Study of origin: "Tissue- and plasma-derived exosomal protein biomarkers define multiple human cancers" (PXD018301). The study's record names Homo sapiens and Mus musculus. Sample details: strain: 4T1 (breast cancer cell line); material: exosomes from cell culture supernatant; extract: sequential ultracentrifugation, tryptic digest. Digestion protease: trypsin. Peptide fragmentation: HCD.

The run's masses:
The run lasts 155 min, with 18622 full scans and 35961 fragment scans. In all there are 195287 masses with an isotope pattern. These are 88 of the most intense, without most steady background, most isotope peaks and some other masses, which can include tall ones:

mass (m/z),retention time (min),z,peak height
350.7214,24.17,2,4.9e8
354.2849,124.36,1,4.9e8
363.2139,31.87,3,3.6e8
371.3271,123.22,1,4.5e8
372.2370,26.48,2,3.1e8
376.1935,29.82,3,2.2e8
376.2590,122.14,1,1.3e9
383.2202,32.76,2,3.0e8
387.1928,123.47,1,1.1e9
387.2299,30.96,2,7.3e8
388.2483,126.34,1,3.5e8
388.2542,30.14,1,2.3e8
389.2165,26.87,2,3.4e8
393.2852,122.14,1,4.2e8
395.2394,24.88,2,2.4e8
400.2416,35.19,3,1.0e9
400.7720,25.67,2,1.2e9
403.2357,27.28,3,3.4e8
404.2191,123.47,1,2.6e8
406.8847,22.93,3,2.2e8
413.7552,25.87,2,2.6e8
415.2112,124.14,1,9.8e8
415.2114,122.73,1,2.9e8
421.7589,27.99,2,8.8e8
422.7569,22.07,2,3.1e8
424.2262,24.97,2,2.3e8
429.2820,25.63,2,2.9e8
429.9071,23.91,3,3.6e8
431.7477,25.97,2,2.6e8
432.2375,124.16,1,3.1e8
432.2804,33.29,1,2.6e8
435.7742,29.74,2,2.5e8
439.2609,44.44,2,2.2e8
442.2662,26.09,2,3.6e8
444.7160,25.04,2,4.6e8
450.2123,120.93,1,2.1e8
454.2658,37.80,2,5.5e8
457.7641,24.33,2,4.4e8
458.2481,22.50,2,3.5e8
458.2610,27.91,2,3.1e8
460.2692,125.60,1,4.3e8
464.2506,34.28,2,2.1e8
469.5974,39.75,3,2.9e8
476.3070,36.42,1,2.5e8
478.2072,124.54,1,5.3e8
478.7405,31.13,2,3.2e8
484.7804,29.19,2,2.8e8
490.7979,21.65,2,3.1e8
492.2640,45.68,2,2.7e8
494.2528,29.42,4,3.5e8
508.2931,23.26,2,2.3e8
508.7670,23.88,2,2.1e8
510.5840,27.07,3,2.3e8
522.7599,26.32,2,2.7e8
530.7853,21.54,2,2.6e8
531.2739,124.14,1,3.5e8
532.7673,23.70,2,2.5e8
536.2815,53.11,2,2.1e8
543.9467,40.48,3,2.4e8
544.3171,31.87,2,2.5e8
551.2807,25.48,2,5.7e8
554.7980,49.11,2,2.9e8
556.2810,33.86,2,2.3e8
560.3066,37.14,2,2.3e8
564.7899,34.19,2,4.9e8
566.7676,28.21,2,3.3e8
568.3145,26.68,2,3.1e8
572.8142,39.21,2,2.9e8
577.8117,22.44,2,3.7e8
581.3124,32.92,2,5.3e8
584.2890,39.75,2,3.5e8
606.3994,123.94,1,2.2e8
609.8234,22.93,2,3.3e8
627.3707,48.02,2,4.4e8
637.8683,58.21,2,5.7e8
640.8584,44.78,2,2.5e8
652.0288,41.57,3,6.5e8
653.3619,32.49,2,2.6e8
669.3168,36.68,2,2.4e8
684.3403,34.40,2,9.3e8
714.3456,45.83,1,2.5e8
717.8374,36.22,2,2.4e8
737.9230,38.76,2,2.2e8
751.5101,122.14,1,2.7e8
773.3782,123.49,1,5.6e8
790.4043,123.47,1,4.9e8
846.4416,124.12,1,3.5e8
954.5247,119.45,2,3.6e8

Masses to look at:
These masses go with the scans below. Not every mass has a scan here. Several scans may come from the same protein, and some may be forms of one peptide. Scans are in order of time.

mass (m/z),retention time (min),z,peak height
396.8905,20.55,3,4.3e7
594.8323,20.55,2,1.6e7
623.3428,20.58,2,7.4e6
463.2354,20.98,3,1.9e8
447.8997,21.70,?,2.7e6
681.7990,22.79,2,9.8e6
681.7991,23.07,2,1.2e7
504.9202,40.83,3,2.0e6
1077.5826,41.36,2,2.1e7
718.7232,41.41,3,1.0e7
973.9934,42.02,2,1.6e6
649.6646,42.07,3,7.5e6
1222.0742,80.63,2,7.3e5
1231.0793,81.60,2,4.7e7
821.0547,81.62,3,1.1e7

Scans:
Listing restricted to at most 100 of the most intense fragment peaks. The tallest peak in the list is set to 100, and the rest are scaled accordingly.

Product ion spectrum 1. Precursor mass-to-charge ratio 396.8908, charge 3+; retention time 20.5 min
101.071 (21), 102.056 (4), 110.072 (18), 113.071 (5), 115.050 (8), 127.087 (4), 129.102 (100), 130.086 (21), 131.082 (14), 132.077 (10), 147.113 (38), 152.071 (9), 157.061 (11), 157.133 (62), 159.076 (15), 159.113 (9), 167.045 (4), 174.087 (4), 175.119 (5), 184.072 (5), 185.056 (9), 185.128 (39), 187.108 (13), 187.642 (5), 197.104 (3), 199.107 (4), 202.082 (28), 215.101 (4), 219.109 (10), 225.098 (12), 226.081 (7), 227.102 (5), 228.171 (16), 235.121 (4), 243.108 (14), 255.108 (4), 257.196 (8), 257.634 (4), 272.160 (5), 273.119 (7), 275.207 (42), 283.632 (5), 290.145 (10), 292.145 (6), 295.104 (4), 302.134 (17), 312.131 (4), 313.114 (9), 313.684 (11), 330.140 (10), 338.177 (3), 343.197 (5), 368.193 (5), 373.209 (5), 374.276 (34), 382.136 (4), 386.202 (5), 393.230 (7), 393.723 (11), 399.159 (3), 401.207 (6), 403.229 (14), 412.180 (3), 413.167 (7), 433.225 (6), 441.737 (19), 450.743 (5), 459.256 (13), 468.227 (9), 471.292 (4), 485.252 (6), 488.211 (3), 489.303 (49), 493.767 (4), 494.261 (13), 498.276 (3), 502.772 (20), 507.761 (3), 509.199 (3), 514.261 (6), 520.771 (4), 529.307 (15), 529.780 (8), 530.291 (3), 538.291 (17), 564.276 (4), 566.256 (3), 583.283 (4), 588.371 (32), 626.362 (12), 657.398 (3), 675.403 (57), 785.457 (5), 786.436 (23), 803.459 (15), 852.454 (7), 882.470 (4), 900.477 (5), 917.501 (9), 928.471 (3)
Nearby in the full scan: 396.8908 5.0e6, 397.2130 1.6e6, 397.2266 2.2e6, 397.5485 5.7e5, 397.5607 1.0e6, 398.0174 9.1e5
Peptide candidates:
- IASNQSVDVKK (99%)
From: Gag-Pol polyprotein (A0A240FAT1)
Fragment ions:
- 147.113: y1
- 275.207: y2
- 374.276: y3
- 187.642: y3++
- 489.303: y4
- 588.371: y5
- 675.403: y6
- 803.459: y7
- 917.501: y8
- 459.256: y8++
- 502.772: y9++
- 538.291: y10++
- 185.128: b2
- 272.160: b3
- 386.202: b4
- 514.261: b5
- 129.102: y1-H2O
- 130.086: y1-NH3
- 257.196: y2-H2O
- 471.292: y4-H2O
- 657.398: y6-H2O
- 785.457: y7-H2O
- 786.436: y7-NH3
- 393.230: y7-H2O++
- 393.723: y7-NH3++
- 900.477: y8-NH3
- 450.743: y8-NH3++
- 493.767: y9-H2O++
- 494.261: y9-NH3++
- 529.780: y10-NH3++
- 368.193: b4-H2O
- 583.283: b6-H2O
- 157.133: a2
- 131.082: int(AS-CO)
- 159.076: int(AS)
- 159.113: int(SV-CO)
- 174.087: int(SN-CO)
- 184.072: int(SN-H2O)
- 187.108: int(SV)
- 202.082: int(SN)
- 215.101: int(VD)
- 228.171: int(VK)
- 243.108: int(NQ)
- 255.108: int(ASN-H2O)
- 273.119: int(ASN)
- 302.134: int(SVD)
- 312.131: int(SNQ-H2O)
- 330.140: int(SNQ)
- 343.197: int(DVK)
- 101.071: immonium Q
Probably mixed in: LSHPEPPERK, charge 3, m/z 397.22; its peaks: y4 529.307, b5 564.276, y5 626.362, y7 852.454

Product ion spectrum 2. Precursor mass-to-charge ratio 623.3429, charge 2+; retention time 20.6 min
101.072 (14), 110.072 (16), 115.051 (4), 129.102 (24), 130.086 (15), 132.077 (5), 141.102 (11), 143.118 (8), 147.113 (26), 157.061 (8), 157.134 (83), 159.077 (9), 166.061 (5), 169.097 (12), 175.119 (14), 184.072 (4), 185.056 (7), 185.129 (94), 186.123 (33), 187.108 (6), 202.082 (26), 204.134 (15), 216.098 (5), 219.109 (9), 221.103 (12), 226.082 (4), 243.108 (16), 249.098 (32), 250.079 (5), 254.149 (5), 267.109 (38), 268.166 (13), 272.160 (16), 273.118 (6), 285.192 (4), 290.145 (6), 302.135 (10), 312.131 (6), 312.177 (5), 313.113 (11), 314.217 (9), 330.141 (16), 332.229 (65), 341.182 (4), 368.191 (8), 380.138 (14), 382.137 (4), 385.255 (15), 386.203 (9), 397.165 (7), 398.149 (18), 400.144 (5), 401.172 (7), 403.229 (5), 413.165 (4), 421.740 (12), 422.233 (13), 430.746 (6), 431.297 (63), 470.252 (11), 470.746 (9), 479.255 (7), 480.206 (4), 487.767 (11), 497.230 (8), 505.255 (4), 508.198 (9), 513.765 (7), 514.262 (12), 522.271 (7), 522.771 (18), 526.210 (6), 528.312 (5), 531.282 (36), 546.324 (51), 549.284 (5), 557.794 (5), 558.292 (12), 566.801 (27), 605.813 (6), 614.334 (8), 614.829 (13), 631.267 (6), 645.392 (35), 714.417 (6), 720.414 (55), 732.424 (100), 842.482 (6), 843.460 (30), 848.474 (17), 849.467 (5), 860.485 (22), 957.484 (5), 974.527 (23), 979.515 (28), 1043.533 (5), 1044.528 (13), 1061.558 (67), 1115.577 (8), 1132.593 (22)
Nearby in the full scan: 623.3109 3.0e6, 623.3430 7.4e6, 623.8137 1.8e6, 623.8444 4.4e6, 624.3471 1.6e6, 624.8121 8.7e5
Against scan 1, this peptide measures about 57.02 Da heavier. Recurring here: that scan's b2, b3, b4, b5 and y1. Shifted by that mass: scan 1's y2 to 332.229, y3 to 431.297, y4 to 546.324, y5 to 645.392, y6 to 732.424.
Peptide candidates:
- IASNQSVDVK[Carbamidomethyl]K (65%)
- IASNQSVDVKK[Carbamidomethyl] (5%)
From: Gag-Pol polyprotein (A0A240FAT1), if the peptide is right
Fragment ions, assuming the first:
- 147.113: y1
- 332.229: y2
- 431.297: y3
- 546.324: y4
- 645.392: y5
- 732.424: y6
- 860.485: y7
- 430.746: y7++
- 974.527: y8
- 487.767: y8++
- 1061.558: y9
- 531.282: y9++
- 1132.593: y10
- 566.801: y10++
- 185.129: b2
- 272.160: b3
- 386.203: b4
- 514.262: b5
- 129.102: y1-H2O
- 130.086: y1-NH3
- 314.217: y2-H2O
- 528.312: y4-H2O
- 714.417: y6-H2O
- 843.460: y7-NH3
- 421.740: y7-H2O++
- 422.233: y7-NH3++
- 479.255: y8-NH3++
- 1044.528: y9-NH3
- 522.771: y9-NH3++
- 1115.577: y10-NH3
- 557.794: y10-H2O++
- 558.292: y10-NH3++
- 254.149: b3-H2O
- 368.191: b4-H2O
- 157.134: a2
- 614.334: precursor-H2O++
- 614.829: precursor-NH3++
- 159.077: int(AS)
- 169.097: int(SV-H2O)
- 184.072: int(SN-H2O)
- 187.108: int(SV)
- 202.082: int(SN)
- 216.098: int(QS)
- 243.108: int(NQ)
- 273.118: int(ASN)
- 285.192: int(VK[Carbamidomethyl])
- 302.135: int(SVD)
- 312.131: int(SNQ-H2O)
- 330.141: int(SNQ)
- 101.072: immonium Q

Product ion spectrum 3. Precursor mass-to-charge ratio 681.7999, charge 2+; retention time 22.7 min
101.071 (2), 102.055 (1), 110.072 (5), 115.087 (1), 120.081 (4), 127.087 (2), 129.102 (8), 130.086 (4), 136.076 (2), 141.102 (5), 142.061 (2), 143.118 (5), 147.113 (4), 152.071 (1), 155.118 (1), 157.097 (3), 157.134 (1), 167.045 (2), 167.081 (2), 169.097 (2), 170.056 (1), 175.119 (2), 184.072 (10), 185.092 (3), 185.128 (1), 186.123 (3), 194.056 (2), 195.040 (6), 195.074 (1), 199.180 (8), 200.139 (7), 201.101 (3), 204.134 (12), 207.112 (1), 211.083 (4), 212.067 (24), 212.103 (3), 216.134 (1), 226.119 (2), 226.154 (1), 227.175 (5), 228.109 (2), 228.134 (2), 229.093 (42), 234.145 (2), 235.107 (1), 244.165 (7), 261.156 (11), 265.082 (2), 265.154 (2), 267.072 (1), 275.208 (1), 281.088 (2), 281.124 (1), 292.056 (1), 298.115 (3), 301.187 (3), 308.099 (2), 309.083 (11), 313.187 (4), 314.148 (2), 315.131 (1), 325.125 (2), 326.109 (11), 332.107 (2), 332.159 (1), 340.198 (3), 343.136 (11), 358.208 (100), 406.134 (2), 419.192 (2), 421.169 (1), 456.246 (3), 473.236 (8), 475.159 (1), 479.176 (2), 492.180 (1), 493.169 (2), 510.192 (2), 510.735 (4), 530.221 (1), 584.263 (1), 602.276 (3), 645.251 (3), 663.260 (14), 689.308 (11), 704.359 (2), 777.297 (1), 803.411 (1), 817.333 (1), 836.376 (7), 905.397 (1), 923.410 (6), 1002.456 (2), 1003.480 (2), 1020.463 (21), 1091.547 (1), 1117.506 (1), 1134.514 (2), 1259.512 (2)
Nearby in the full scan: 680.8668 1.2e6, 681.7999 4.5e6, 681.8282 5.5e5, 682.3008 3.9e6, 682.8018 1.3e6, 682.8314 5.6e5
Peptide candidates:
- NNNPSFSEDPGK[Carbamidomethyl] (40%)
From: Gag-Pol polyprotein (A0A240FAT1), if the peptide is right
Fragment ions:
- 204.134: y1
- 261.156: y2
- 358.208: y3
- 473.236: y4
- 602.276: y5
- 689.308: y6
- 836.376: y7
- 923.410: y8
- 1020.463: y9
- 510.735: y9++
- 1134.514: y10
- 229.093: b2
- 343.136: b3
- 186.123: y1-H2O
- 340.198: y3-H2O
- 584.263: y5-H2O
- 905.397: y8-H2O
- 1002.456: y9-H2O
- 211.083: b2-H2O
- 212.067: b2-NH3
- 325.125: b3-H2O
- 326.109: b3-NH3
- 510.192: b5-NH3
- 201.101: a2
- 157.097: int(PS-CO)
- 167.081: int(PS-H2O)
- 185.092: int(PS)
- 207.112: int(SF-CO)
- 212.103: int(NP)
- 235.107: int(SF)
- 314.148: int(PSF-H2O)
- 332.107: int(SED)
- 332.159: int(PSF)
- 419.192: int(PSFS)
- 479.176: int(FSED)
- 663.260: int(PSFSED)
- 102.055: immonium E
- 120.081: immonium F

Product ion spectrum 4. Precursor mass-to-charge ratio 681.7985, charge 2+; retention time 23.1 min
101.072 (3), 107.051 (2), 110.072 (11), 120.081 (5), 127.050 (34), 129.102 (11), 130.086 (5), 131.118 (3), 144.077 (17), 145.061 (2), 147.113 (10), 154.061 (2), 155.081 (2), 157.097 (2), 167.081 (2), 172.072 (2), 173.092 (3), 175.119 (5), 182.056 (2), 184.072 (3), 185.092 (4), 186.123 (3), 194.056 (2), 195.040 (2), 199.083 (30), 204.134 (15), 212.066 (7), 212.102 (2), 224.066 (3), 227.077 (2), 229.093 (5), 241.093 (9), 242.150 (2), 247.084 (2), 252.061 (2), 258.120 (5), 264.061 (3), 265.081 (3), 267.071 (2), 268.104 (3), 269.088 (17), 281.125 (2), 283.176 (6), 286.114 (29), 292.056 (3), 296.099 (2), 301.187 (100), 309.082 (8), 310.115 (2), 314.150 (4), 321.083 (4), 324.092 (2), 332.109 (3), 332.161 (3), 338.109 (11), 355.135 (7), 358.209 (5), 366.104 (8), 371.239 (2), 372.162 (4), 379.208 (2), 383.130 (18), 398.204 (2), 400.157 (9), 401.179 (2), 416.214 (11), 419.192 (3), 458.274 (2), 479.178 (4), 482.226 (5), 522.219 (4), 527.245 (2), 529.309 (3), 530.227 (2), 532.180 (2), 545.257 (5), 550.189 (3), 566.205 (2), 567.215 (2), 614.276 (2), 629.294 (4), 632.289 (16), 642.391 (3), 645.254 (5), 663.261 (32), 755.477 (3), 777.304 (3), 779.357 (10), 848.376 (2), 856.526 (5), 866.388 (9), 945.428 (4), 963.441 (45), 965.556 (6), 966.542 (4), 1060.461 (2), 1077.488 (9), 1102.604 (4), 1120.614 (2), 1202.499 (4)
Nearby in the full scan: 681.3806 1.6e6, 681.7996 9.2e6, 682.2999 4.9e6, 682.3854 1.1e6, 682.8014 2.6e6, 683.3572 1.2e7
Peptide candidates:
- [Carbamidomethyl]-NNNPSFSEDPGK (80%)
From: Gag-Pol polyprotein (A0A240FAT1), if the peptide is right
Fragment ions:
- 147.113: y1
- 204.134: y2
- 301.187: y3
- 416.214: y4
- 545.257: y5
- 632.289: y6
- 779.357: y7
- 866.388: y8
- 963.441: y9
- 482.226: y9++
- 1077.488: y10
- 172.072: b1
- 286.114: b2
- 400.157: b3
- 129.102: y1-H2O
- 130.086: y1-NH3
- 186.123: y2-H2O
- 283.176: y3-H2O
- 398.204: y4-H2O
- 527.245: y5-H2O
- 614.276: y6-H2O
- 848.376: y8-H2O
- 945.428: y9-H2O
- 1060.461: y10-NH3
- 268.104: b2-H2O
- 269.088: b2-NH3
- 383.130: b3-NH3
- 567.215: b5-NH3
- 144.077: a1
- 258.120: a2
- 372.162: a3
- 155.081: int(PG)
- 157.097: int(PS-CO)
- 167.081: int(PS-H2O)
- 185.092: int(PS)
- 212.102: int(NP)
- 229.093: int(NN)
- 314.150: int(PSF-H2O)
- 332.109: int(SED)
- 332.161: int(PSF)
- 419.192: int(PSFS)
- 479.178: int(FSED)
- 663.261: int(PSFSED)
- 120.081: immonium F

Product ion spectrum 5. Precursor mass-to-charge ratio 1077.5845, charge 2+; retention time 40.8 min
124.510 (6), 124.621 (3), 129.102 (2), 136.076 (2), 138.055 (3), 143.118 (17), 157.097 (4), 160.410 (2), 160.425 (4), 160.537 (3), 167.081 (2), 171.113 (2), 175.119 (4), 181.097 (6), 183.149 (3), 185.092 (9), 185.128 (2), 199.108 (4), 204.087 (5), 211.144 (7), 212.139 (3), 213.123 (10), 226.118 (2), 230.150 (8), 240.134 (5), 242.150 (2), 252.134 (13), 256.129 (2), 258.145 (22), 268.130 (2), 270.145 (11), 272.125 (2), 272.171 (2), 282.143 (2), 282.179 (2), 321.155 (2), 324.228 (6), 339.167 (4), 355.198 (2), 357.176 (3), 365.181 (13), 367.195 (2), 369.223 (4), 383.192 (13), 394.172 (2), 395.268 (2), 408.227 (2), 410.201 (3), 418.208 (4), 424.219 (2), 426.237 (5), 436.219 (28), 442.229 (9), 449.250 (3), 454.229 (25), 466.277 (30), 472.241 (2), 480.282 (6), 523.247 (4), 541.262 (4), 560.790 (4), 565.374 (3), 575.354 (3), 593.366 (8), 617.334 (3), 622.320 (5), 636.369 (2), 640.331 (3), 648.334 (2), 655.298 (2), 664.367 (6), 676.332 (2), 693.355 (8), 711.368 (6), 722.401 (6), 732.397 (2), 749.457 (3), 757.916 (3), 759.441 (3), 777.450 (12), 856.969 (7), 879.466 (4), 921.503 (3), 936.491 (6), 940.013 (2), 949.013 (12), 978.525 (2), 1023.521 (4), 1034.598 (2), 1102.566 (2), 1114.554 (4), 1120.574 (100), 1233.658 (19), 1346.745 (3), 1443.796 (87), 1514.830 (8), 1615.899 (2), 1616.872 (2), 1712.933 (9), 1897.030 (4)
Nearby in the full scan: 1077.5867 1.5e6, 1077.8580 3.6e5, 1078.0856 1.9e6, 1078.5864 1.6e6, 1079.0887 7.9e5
Peptide candidates:
- [Carbamidomethyl]-LSPSPTAPILPSGPSTQPPPR (85%)
From: Gag-Pol polyprotein (A0A240FAT1)
Fragment ions:
- 175.119: y1
- 272.171: y2
- 369.223: y3
- 466.277: y4
- 879.466: y8
- 936.491: y9
- 1023.521: y10
- 1120.574: y11
- 560.790: y11++
- 1233.658: y12
- 617.334: y12++
- 1346.745: y13
- 1443.796: y14
- 722.401: y14++
- 1514.830: y15
- 757.916: y15++
- 1712.933: y17
- 856.969: y17++
- 1897.030: y19
- 949.013: y19++
- 171.113: b1
- 258.145: b2
- 355.198: b3
- 442.229: b4
- 640.331: b6
- 711.368: b7
- 921.503: b9
- 449.250: y4-NH3
- 1102.566: y11-H2O
- 940.013: y19-H2O++
- 240.134: b2-H2O
- 424.219: b4-H2O
- 622.320: b6-H2O
- 693.355: b7-H2O
- 143.118: a1
- 230.150: a2
- 157.097: int(SP-CO)
- 167.081: int(SP-H2O)
- 181.097: int(PT-H2O)
- 183.149: int(PI-CO)
- 185.092: int(SP)
- 199.108: int(PT)
- 211.144: int(PI)
- 226.118: int(QP)
- 252.134: int(PTA-H2O)
- 270.145: int(PTA)
- 272.125: int(SPS)
- 282.143: int(PSP)
- 282.179: int(API)
- 324.228: int(PIL)
- 339.167: int(PSGP)
- 357.176: int(SPTA)
- 367.195: int(PTAP)
- 383.192: int(PSPT)
- 395.268: int(APIL)
- 454.229: int(PSPTA)
- 480.282: int(PTAPI)
- 593.366: int(PTAPIL)

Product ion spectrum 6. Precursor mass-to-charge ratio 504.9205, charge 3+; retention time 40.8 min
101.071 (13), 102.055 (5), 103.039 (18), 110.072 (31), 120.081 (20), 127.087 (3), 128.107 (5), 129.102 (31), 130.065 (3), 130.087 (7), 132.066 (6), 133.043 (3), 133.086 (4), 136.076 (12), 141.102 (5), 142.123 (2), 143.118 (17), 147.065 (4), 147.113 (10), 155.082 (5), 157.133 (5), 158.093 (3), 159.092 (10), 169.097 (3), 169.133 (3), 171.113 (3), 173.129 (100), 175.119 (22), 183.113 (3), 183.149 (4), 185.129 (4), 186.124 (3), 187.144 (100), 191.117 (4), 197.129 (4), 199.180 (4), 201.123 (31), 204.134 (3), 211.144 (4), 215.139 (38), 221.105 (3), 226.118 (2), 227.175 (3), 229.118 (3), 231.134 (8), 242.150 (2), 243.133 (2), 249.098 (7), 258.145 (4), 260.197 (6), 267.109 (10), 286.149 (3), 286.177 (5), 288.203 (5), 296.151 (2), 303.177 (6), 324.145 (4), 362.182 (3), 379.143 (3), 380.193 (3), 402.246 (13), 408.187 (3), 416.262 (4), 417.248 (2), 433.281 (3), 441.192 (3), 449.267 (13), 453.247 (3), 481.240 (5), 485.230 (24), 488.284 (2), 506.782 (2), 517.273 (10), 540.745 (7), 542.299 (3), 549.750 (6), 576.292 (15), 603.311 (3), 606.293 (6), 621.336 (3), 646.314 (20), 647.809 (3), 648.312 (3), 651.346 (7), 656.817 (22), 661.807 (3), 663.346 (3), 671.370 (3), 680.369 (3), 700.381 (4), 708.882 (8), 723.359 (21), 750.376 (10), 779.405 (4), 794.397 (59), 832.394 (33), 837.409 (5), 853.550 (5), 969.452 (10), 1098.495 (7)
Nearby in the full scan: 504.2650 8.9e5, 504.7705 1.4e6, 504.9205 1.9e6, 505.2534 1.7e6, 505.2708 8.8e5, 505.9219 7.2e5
Peptide candidates:
- SLTLEHWEDVQR (99%)
From: Gag-Pol polyprotein (A0A240FAT1)
Fragment ions:
- 175.119: y1
- 303.177: y2
- 402.246: y3
- 517.273: y4
- 646.314: y5
- 832.394: y6
- 969.452: y7
- 485.230: y7++
- 1098.495: y8
- 549.750: y8++
- 606.293: y9++
- 656.817: y10++
- 201.123: b2
- 158.093: y1-NH3
- 286.149: y2-NH3
- 408.187: y6-NH3++
- 540.745: y8-H2O++
- 647.809: y10-H2O++
- 183.113: b2-H2O
- 663.346: b6-H2O
- 173.129: a2
- 362.182: int(LEH-H2O)
- 380.193: int(LEH)
- 481.240: int(TLEH)
- 101.071: immonium Q
- 102.055: immonium E
- 110.072: immonium H
- 159.092: immonium W
- 648.312: y10-H2O++ isotope

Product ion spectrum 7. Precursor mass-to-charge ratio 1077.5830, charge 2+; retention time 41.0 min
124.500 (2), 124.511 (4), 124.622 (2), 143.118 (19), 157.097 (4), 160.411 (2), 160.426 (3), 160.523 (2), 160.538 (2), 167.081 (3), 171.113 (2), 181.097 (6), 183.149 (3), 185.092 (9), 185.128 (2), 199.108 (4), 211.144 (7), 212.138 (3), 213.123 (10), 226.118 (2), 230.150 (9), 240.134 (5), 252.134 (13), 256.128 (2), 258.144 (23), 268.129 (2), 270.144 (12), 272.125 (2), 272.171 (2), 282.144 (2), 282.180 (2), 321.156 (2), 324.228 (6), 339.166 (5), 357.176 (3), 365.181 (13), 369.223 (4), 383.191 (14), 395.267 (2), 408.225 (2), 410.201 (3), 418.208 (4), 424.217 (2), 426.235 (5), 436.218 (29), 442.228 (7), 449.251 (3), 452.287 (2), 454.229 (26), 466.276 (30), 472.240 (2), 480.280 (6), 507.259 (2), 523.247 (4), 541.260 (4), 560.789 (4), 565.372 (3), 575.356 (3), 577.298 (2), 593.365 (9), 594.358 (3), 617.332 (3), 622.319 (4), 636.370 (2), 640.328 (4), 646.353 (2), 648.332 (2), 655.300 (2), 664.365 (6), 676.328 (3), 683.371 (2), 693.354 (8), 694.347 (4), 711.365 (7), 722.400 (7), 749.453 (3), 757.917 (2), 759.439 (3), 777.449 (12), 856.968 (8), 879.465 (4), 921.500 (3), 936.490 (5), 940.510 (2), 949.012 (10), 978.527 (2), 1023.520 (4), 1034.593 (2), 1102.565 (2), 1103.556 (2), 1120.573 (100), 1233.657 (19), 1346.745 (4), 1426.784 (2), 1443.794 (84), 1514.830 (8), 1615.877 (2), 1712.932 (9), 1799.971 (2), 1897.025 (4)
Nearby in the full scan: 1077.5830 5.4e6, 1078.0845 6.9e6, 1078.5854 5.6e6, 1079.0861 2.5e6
Same precursor as scan 5 and at about the same time. The peaks in common include that scan's y14, y14++, y15, y15++, y17, y17++, y19 and y19++.
Peptide candidates:
- [Carbamidomethyl]-LSPSPTAPILPSGPSTQPPPR (80%)
From: Gag-Pol polyprotein (A0A240FAT1), if the peptide is right
Fragment ions:
- 272.171: y2
- 369.223: y3
- 466.276: y4
- 879.465: y8
- 936.490: y9
- 1023.520: y10
- 1120.573: y11
- 560.789: y11++
- 1233.657: y12
- 617.332: y12++
- 1346.745: y13
- 1443.794: y14
- 722.400: y14++
- 1514.830: y15
- 757.917: y15++
- 1615.877: y16
- 1712.932: y17
- 856.968: y17++
- 1799.971: y18
- 1897.025: y19
- 949.012: y19++
- 171.113: b1
- 258.144: b2
- 442.228: b4
- 640.328: b6
- 711.365: b7
- 921.500: b9
- 1034.593: b10
- 449.251: y4-NH3
- 1102.565: y11-H2O
- 1103.556: y11-NH3
- 240.134: b2-H2O
- 424.217: b4-H2O
- 622.319: b6-H2O
- 693.354: b7-H2O
- 143.118: a1
- 230.150: a2
- 683.371: a7
- 157.097: int(SP-CO)
- 167.081: int(SP-H2O)
- 181.097: int(PT-H2O)
- 183.149: int(PI-CO)
- 185.092: int(SP)
- 199.108: int(PT)
- 211.144: int(PI)
- 226.118: int(QP)
- 252.134: int(PTA-H2O)
- 270.144: int(PTA)
- 272.125: int(SPS)
- 282.144: int(PSP)
- 282.180: int(API)
- 324.228: int(PIL)
- 339.166: int(PSGP)
- 357.176: int(SPTA)
- 383.191: int(PSPT)
- 395.267: int(APIL)
- 454.229: int(PSPTA)
- 480.280: int(PTAPI)
- 593.365: int(PTAPIL)

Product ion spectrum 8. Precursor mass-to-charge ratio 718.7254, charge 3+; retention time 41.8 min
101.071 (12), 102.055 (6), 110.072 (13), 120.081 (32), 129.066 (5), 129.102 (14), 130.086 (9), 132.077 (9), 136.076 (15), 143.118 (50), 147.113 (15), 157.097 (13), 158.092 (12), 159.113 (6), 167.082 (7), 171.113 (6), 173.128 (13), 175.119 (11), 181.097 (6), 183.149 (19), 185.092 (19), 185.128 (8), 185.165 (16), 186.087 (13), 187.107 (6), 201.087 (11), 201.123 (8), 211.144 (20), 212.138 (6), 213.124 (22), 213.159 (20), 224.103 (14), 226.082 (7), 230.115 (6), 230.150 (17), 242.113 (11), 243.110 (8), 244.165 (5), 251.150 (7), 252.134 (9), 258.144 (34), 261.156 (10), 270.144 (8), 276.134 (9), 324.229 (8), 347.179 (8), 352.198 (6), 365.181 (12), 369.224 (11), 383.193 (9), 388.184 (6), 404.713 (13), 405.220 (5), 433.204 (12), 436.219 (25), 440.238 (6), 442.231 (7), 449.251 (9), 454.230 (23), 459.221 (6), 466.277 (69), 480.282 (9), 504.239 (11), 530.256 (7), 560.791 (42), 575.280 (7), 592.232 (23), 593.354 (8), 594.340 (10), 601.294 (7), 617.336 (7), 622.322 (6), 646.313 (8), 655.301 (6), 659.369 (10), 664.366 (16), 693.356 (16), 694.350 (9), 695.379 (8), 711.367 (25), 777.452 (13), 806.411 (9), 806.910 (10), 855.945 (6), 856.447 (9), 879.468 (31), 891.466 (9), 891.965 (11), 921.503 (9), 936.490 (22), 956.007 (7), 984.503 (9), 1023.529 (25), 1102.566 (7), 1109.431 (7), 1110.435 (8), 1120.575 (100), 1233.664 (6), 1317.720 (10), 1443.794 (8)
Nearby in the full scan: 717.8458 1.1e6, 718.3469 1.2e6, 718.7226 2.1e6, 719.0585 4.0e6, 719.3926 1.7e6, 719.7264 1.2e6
Same neutral mass as scan 5, at another charge. Recurring here: that scan's y8, y9, y10, y11, y11++, y12, y12++ and y14.
Peptide candidates:
- [Carbamidomethyl]-LSPSPTAPILPSGPSTQPPPR (80%)
From: Gag-Pol polyprotein (A0A240FAT1), if the peptide is right
Fragment ions:
- 175.119: y1
- 369.224: y3
- 466.277: y4
- 594.340: y5
- 695.379: y6
- 879.468: y8
- 440.238: y8++
- 936.490: y9
- 1023.529: y10
- 1120.575: y11
- 560.791: y11++
- 1233.664: y12
- 617.336: y12++
- 1443.794: y14
- 171.113: b1
- 258.144: b2
- 442.231: b4
- 711.367: b7
- 921.503: b9
- 158.092: y1-NH3
- 352.198: y3-NH3
- 449.251: y4-NH3
- 1102.566: y11-H2O
- 891.965: y18-NH3++
- 622.322: b6-H2O
- 693.356: b7-H2O
- 143.118: a1
- 230.150: a2
- 157.097: int(SP-CO)
- 167.082: int(SP-H2O)
- 183.149: int(PI-CO)
- 185.092: int(SP)
- 211.144: int(PI)
- 224.103: int(PSG-H2O)
- 230.115: int(TQ)
- 242.113: int(PSG)
- 252.134: int(PTA-H2O)
- 270.144: int(PTA)
- 324.229: int(PIL)
- 383.193: int(PSPT)
- 454.230: int(PSPTA)
- 480.282: int(PTAPI)
- 101.071: immonium Q

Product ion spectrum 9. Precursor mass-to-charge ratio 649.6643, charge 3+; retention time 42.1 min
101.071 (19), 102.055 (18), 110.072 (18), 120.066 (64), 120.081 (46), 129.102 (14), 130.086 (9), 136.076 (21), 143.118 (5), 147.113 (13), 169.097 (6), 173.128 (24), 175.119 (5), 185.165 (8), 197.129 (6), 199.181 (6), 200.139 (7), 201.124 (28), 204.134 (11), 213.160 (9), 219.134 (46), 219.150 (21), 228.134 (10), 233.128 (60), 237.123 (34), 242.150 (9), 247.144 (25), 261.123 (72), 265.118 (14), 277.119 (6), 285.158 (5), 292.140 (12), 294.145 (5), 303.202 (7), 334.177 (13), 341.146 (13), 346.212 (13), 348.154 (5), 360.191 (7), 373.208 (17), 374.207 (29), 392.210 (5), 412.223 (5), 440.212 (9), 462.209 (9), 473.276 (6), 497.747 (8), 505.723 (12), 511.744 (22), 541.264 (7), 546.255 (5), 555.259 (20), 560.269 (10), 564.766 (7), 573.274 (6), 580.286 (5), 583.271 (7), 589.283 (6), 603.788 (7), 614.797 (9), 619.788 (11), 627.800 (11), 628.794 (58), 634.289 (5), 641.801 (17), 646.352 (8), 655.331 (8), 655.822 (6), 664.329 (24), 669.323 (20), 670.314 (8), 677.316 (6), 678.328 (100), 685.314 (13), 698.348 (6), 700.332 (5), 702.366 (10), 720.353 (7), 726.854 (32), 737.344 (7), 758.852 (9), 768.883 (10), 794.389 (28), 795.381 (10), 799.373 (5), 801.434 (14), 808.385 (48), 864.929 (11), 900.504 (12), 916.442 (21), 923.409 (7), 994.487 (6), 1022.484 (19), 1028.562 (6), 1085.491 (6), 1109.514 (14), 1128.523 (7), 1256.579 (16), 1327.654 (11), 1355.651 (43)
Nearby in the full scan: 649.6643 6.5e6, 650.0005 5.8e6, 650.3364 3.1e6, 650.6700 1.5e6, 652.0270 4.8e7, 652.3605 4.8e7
Peptide candidates:
- VFSPGPHGHPDQVPYIVT (99%)
From: Gag-Pol polyprotein (A0A240FAT1)
Fragment ions:
- 120.066: y1
- 219.134: y2
- 247.144: b2
- 334.177: b3
- 916.442: b9
- 1128.523: b11
- 564.766: b11++
- 1256.579: b12
- 628.794: b12++
- 1355.651: b13
- 678.328: b13++
- 726.854: b14++
- 808.385: b15++
- 864.929: b16++
- 102.055: y1-H2O
- 201.124: y2-H2O
- 619.788: b12-H2O++
- 669.323: b13-H2O++
- 219.150: a2
- 1327.654: a13
- 185.165: int(IV-CO)
- 197.129: int(VP)
- 200.139: int(QV-CO)
- 213.160: int(IV)
- 228.134: int(QV)
- 233.128: int(PY-CO)
- 261.123: int(PY)
- 292.140: int(GPH)
- 341.146: int(PDQ)
- 360.191: int(VPY)
- 374.207: int(PYI)
- 440.212: int(PDQV)
- 473.276: int(VPYI)
- 583.271: int(PGPHGH)
- 700.332: int(PDQVPY)
- 101.071: immonium Q
- 110.072: immonium H
- 120.081: immonium F
- 136.076: immonium Y

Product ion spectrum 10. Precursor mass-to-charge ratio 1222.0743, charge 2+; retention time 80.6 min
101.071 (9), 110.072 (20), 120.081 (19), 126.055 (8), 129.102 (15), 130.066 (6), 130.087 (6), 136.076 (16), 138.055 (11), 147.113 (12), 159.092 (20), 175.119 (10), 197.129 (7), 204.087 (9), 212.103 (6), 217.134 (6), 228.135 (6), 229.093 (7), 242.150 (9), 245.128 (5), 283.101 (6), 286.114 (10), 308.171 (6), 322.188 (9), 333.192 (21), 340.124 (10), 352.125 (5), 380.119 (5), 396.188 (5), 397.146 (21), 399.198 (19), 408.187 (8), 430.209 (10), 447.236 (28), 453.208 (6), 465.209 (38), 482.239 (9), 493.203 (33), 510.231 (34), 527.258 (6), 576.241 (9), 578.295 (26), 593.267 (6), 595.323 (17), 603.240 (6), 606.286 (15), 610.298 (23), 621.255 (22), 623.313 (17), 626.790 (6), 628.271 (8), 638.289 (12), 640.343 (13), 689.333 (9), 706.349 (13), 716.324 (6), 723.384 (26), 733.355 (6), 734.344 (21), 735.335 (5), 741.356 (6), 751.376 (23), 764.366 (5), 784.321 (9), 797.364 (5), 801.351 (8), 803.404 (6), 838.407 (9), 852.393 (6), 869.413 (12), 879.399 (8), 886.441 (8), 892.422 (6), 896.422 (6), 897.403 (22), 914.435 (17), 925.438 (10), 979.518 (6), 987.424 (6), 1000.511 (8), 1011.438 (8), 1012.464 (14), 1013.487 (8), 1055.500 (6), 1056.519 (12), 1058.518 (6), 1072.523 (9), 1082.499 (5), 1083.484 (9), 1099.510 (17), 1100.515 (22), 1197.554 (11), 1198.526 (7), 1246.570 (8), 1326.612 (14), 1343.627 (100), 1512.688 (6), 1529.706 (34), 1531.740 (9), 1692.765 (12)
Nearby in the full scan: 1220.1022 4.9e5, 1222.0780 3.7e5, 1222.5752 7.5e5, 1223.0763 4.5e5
Peptide candidates:
- LGGNGQ[Ammonia-loss]LQYWPFSSSDLYNWK (40%)
- LGGNGQLQ[Ammonia-loss]YWPFSSSDLYNWK (25%)
- LGGN[Ammonia-loss]GQLQYWPFSSSDLYNWK (10%)
From: Gag-Pol polyprotein (A0A240FAT1), if the peptide is right
Fragment ions, assuming the first:
- 147.113: y1
- 333.192: y2
- 447.236: y3
- 610.298: y4
- 723.384: y5
- 838.407: y6
- 925.438: y7
- 1012.464: y8
- 1099.510: y9
- 1246.570: y10
- 1343.627: y11
- 1529.706: y12
- 1692.765: y13
- 228.135: b3
- 399.198: b5
- 510.231: b6
- 623.313: b7
- 751.376: b8
- 914.435: b9
- 1100.515: b10
- 1197.554: b11
- 129.102: y1-H2O
- 130.087: y1-NH3
- 430.209: y3-NH3
- 593.267: y4-NH3
- 706.349: y5-NH3
- 1512.688: y12-NH3
- 493.203: b6-NH3
- 606.286: b7-NH3
- 733.355: b8-H2O
- 734.344: b8-NH3
- 896.422: b9-H2O
- 897.403: b9-NH3
- 1082.499: b10-H2O
- 1083.484: b10-NH3
- 1326.612: b12-H2O
- 482.239: a6
- 595.323: a7
- 886.441: a9
- 1072.523: a10
- 217.134: int(PF-CO)
- 229.093: int(GGN)
- 242.150: int(LQ)
- 245.128: int(PF)
- 283.101: int(NGQ[Ammonia-loss])
- 286.114: int(GGNG)
- 340.124: int(GNGQ[Ammonia-loss])
- 396.188: int(NGQ[Ammonia-loss]L)
- 621.255: int(PFSSSD)
- 101.071: immonium Q
- 120.081: immonium F
- 136.076: immonium Y
- 159.092: immonium W

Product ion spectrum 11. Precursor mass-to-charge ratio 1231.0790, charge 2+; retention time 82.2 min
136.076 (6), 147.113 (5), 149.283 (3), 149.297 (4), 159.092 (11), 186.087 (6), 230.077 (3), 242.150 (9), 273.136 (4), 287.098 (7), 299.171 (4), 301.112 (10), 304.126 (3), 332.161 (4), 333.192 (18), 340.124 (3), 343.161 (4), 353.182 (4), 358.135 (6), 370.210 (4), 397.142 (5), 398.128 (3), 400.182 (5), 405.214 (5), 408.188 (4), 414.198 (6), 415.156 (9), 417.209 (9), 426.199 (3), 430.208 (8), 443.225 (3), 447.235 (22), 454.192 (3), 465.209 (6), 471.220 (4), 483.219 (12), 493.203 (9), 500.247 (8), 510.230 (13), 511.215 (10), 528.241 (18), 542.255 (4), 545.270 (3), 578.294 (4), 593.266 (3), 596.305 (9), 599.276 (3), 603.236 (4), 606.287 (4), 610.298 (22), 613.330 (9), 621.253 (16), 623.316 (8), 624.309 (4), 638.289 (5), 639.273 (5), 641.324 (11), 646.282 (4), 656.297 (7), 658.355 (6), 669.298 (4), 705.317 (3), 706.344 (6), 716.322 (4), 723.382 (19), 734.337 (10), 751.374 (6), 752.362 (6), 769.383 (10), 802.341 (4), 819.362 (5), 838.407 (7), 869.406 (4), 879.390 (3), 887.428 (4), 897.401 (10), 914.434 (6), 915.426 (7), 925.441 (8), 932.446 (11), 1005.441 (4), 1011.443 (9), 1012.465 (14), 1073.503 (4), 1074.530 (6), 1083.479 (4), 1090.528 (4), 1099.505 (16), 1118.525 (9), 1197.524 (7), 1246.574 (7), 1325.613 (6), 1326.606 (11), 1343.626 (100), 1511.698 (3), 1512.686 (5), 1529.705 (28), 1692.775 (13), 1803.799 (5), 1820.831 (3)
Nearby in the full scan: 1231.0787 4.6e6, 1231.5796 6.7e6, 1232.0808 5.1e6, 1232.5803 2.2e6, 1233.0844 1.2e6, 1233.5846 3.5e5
Peptide candidates:
- LGGN[Deamidated]GQLQYWPFSSSDLYNWK (95%)
From: Gag-Pol polyprotein (A0A240FAT1)
Fragment ions:
- 147.113: y1
- 333.192: y2
- 447.235: y3
- 610.298: y4
- 723.382: y5
- 838.407: y6
- 925.441: y7
- 1012.465: y8
- 1099.505: y9
- 1246.574: y10
- 1343.626: y11
- 1529.705: y12
- 1692.775: y13
- 1820.831: y14
- 343.161: b4
- 400.182: b5
- 528.241: b6
- 641.324: b7
- 769.383: b8
- 932.446: b9
- 1118.525: b10
- 430.208: y3-NH3
- 593.266: y4-NH3
- 1325.613: y11-H2O
- 1326.606: y11-NH3
- 1511.698: y12-H2O
- 1512.686: y12-NH3
- 1803.799: y14-NH3
- 510.230: b6-H2O
- 511.215: b6-NH3
- 623.316: b7-H2O
- 751.374: b8-H2O
- 752.362: b8-NH3
- 914.434: b9-H2O
- 915.426: b9-NH3
- 500.247: a6
- 613.330: a7
- 1090.528: a10
- 186.087: int(GQ)
- 230.077: int(GGN[Deamidated])
- 242.150: int(QL)
- 287.098: int(GGN[Deamidated]G)
- 299.171: int(GQL)
- 301.112: int(N[Deamidated]GQ)
- 332.161: int(PFS)
- 358.135: int(GN[Deamidated]GQ)
- 370.210: int(QLQ)
- 405.214: int(LQY)
- 414.198: int(N[Deamidated]GQL)
- 621.253: int(PFSSSD)
- 136.076: immonium Y
- 159.092: immonium W

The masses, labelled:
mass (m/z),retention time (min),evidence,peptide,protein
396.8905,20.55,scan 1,IASNQSVDVKK,Gag-Pol polyprotein (A0A240FAT1)
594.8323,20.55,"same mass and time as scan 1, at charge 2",IASNQSVDVKK,Gag-Pol polyprotein (A0A240FAT1)
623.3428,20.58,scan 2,IASNQSVDVK[Carbamidomethyl]K (uncertain),"Gag-Pol polyprotein (A0A240FAT1), if the peptide is right"
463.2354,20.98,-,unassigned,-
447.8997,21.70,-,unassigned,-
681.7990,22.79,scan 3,NNNPSFSEDPGK[Carbamidomethyl] (only a guess),"Gag-Pol polyprotein (A0A240FAT1), if the peptide is right"
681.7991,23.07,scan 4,[Carbamidomethyl]-NNNPSFSEDPGK (uncertain),"Gag-Pol polyprotein (A0A240FAT1), if the peptide is right"
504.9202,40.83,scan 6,SLTLEHWEDVQR,Gag-Pol polyprotein (A0A240FAT1)
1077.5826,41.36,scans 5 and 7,[Carbamidomethyl]-LSPSPTAPILPSGPSTQPPPR,Gag-Pol polyprotein (A0A240FAT1)
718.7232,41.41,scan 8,[Carbamidomethyl]-LSPSPTAPILPSGPSTQPPPR (uncertain),"Gag-Pol polyprotein (A0A240FAT1), if the peptide is right"
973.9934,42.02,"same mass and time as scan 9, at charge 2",VFSPGPHGHPDQVPYIVT,Gag-Pol polyprotein (A0A240FAT1)
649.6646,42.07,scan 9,VFSPGPHGHPDQVPYIVT,Gag-Pol polyprotein (A0A240FAT1)
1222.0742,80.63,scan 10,LGGNGQ[Ammonia-loss]LQYWPFSSSDLYNWK (only a guess),"Gag-Pol polyprotein (A0A240FAT1), if the peptide is right"
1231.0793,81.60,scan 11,LGGN[Deamidated]GQLQYWPFSSSDLYNWK,Gag-Pol polyprotein (A0A240FAT1)
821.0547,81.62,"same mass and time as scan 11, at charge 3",LGGN[Deamidated]GQLQYWPFSSSDLYNWK,Gag-Pol polyprotein (A0A240FAT1)

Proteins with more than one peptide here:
- Scans 1, 5, 6, 9 and 11: 5 peptides of Gag-Pol polyprotein (A0A240FAT1). These scans cover residues 10-32, 68-85, 105-125 and 218-238 of its 1734 residues. Scans 2, 3, 4, 7, 8 and 10 may belong here too.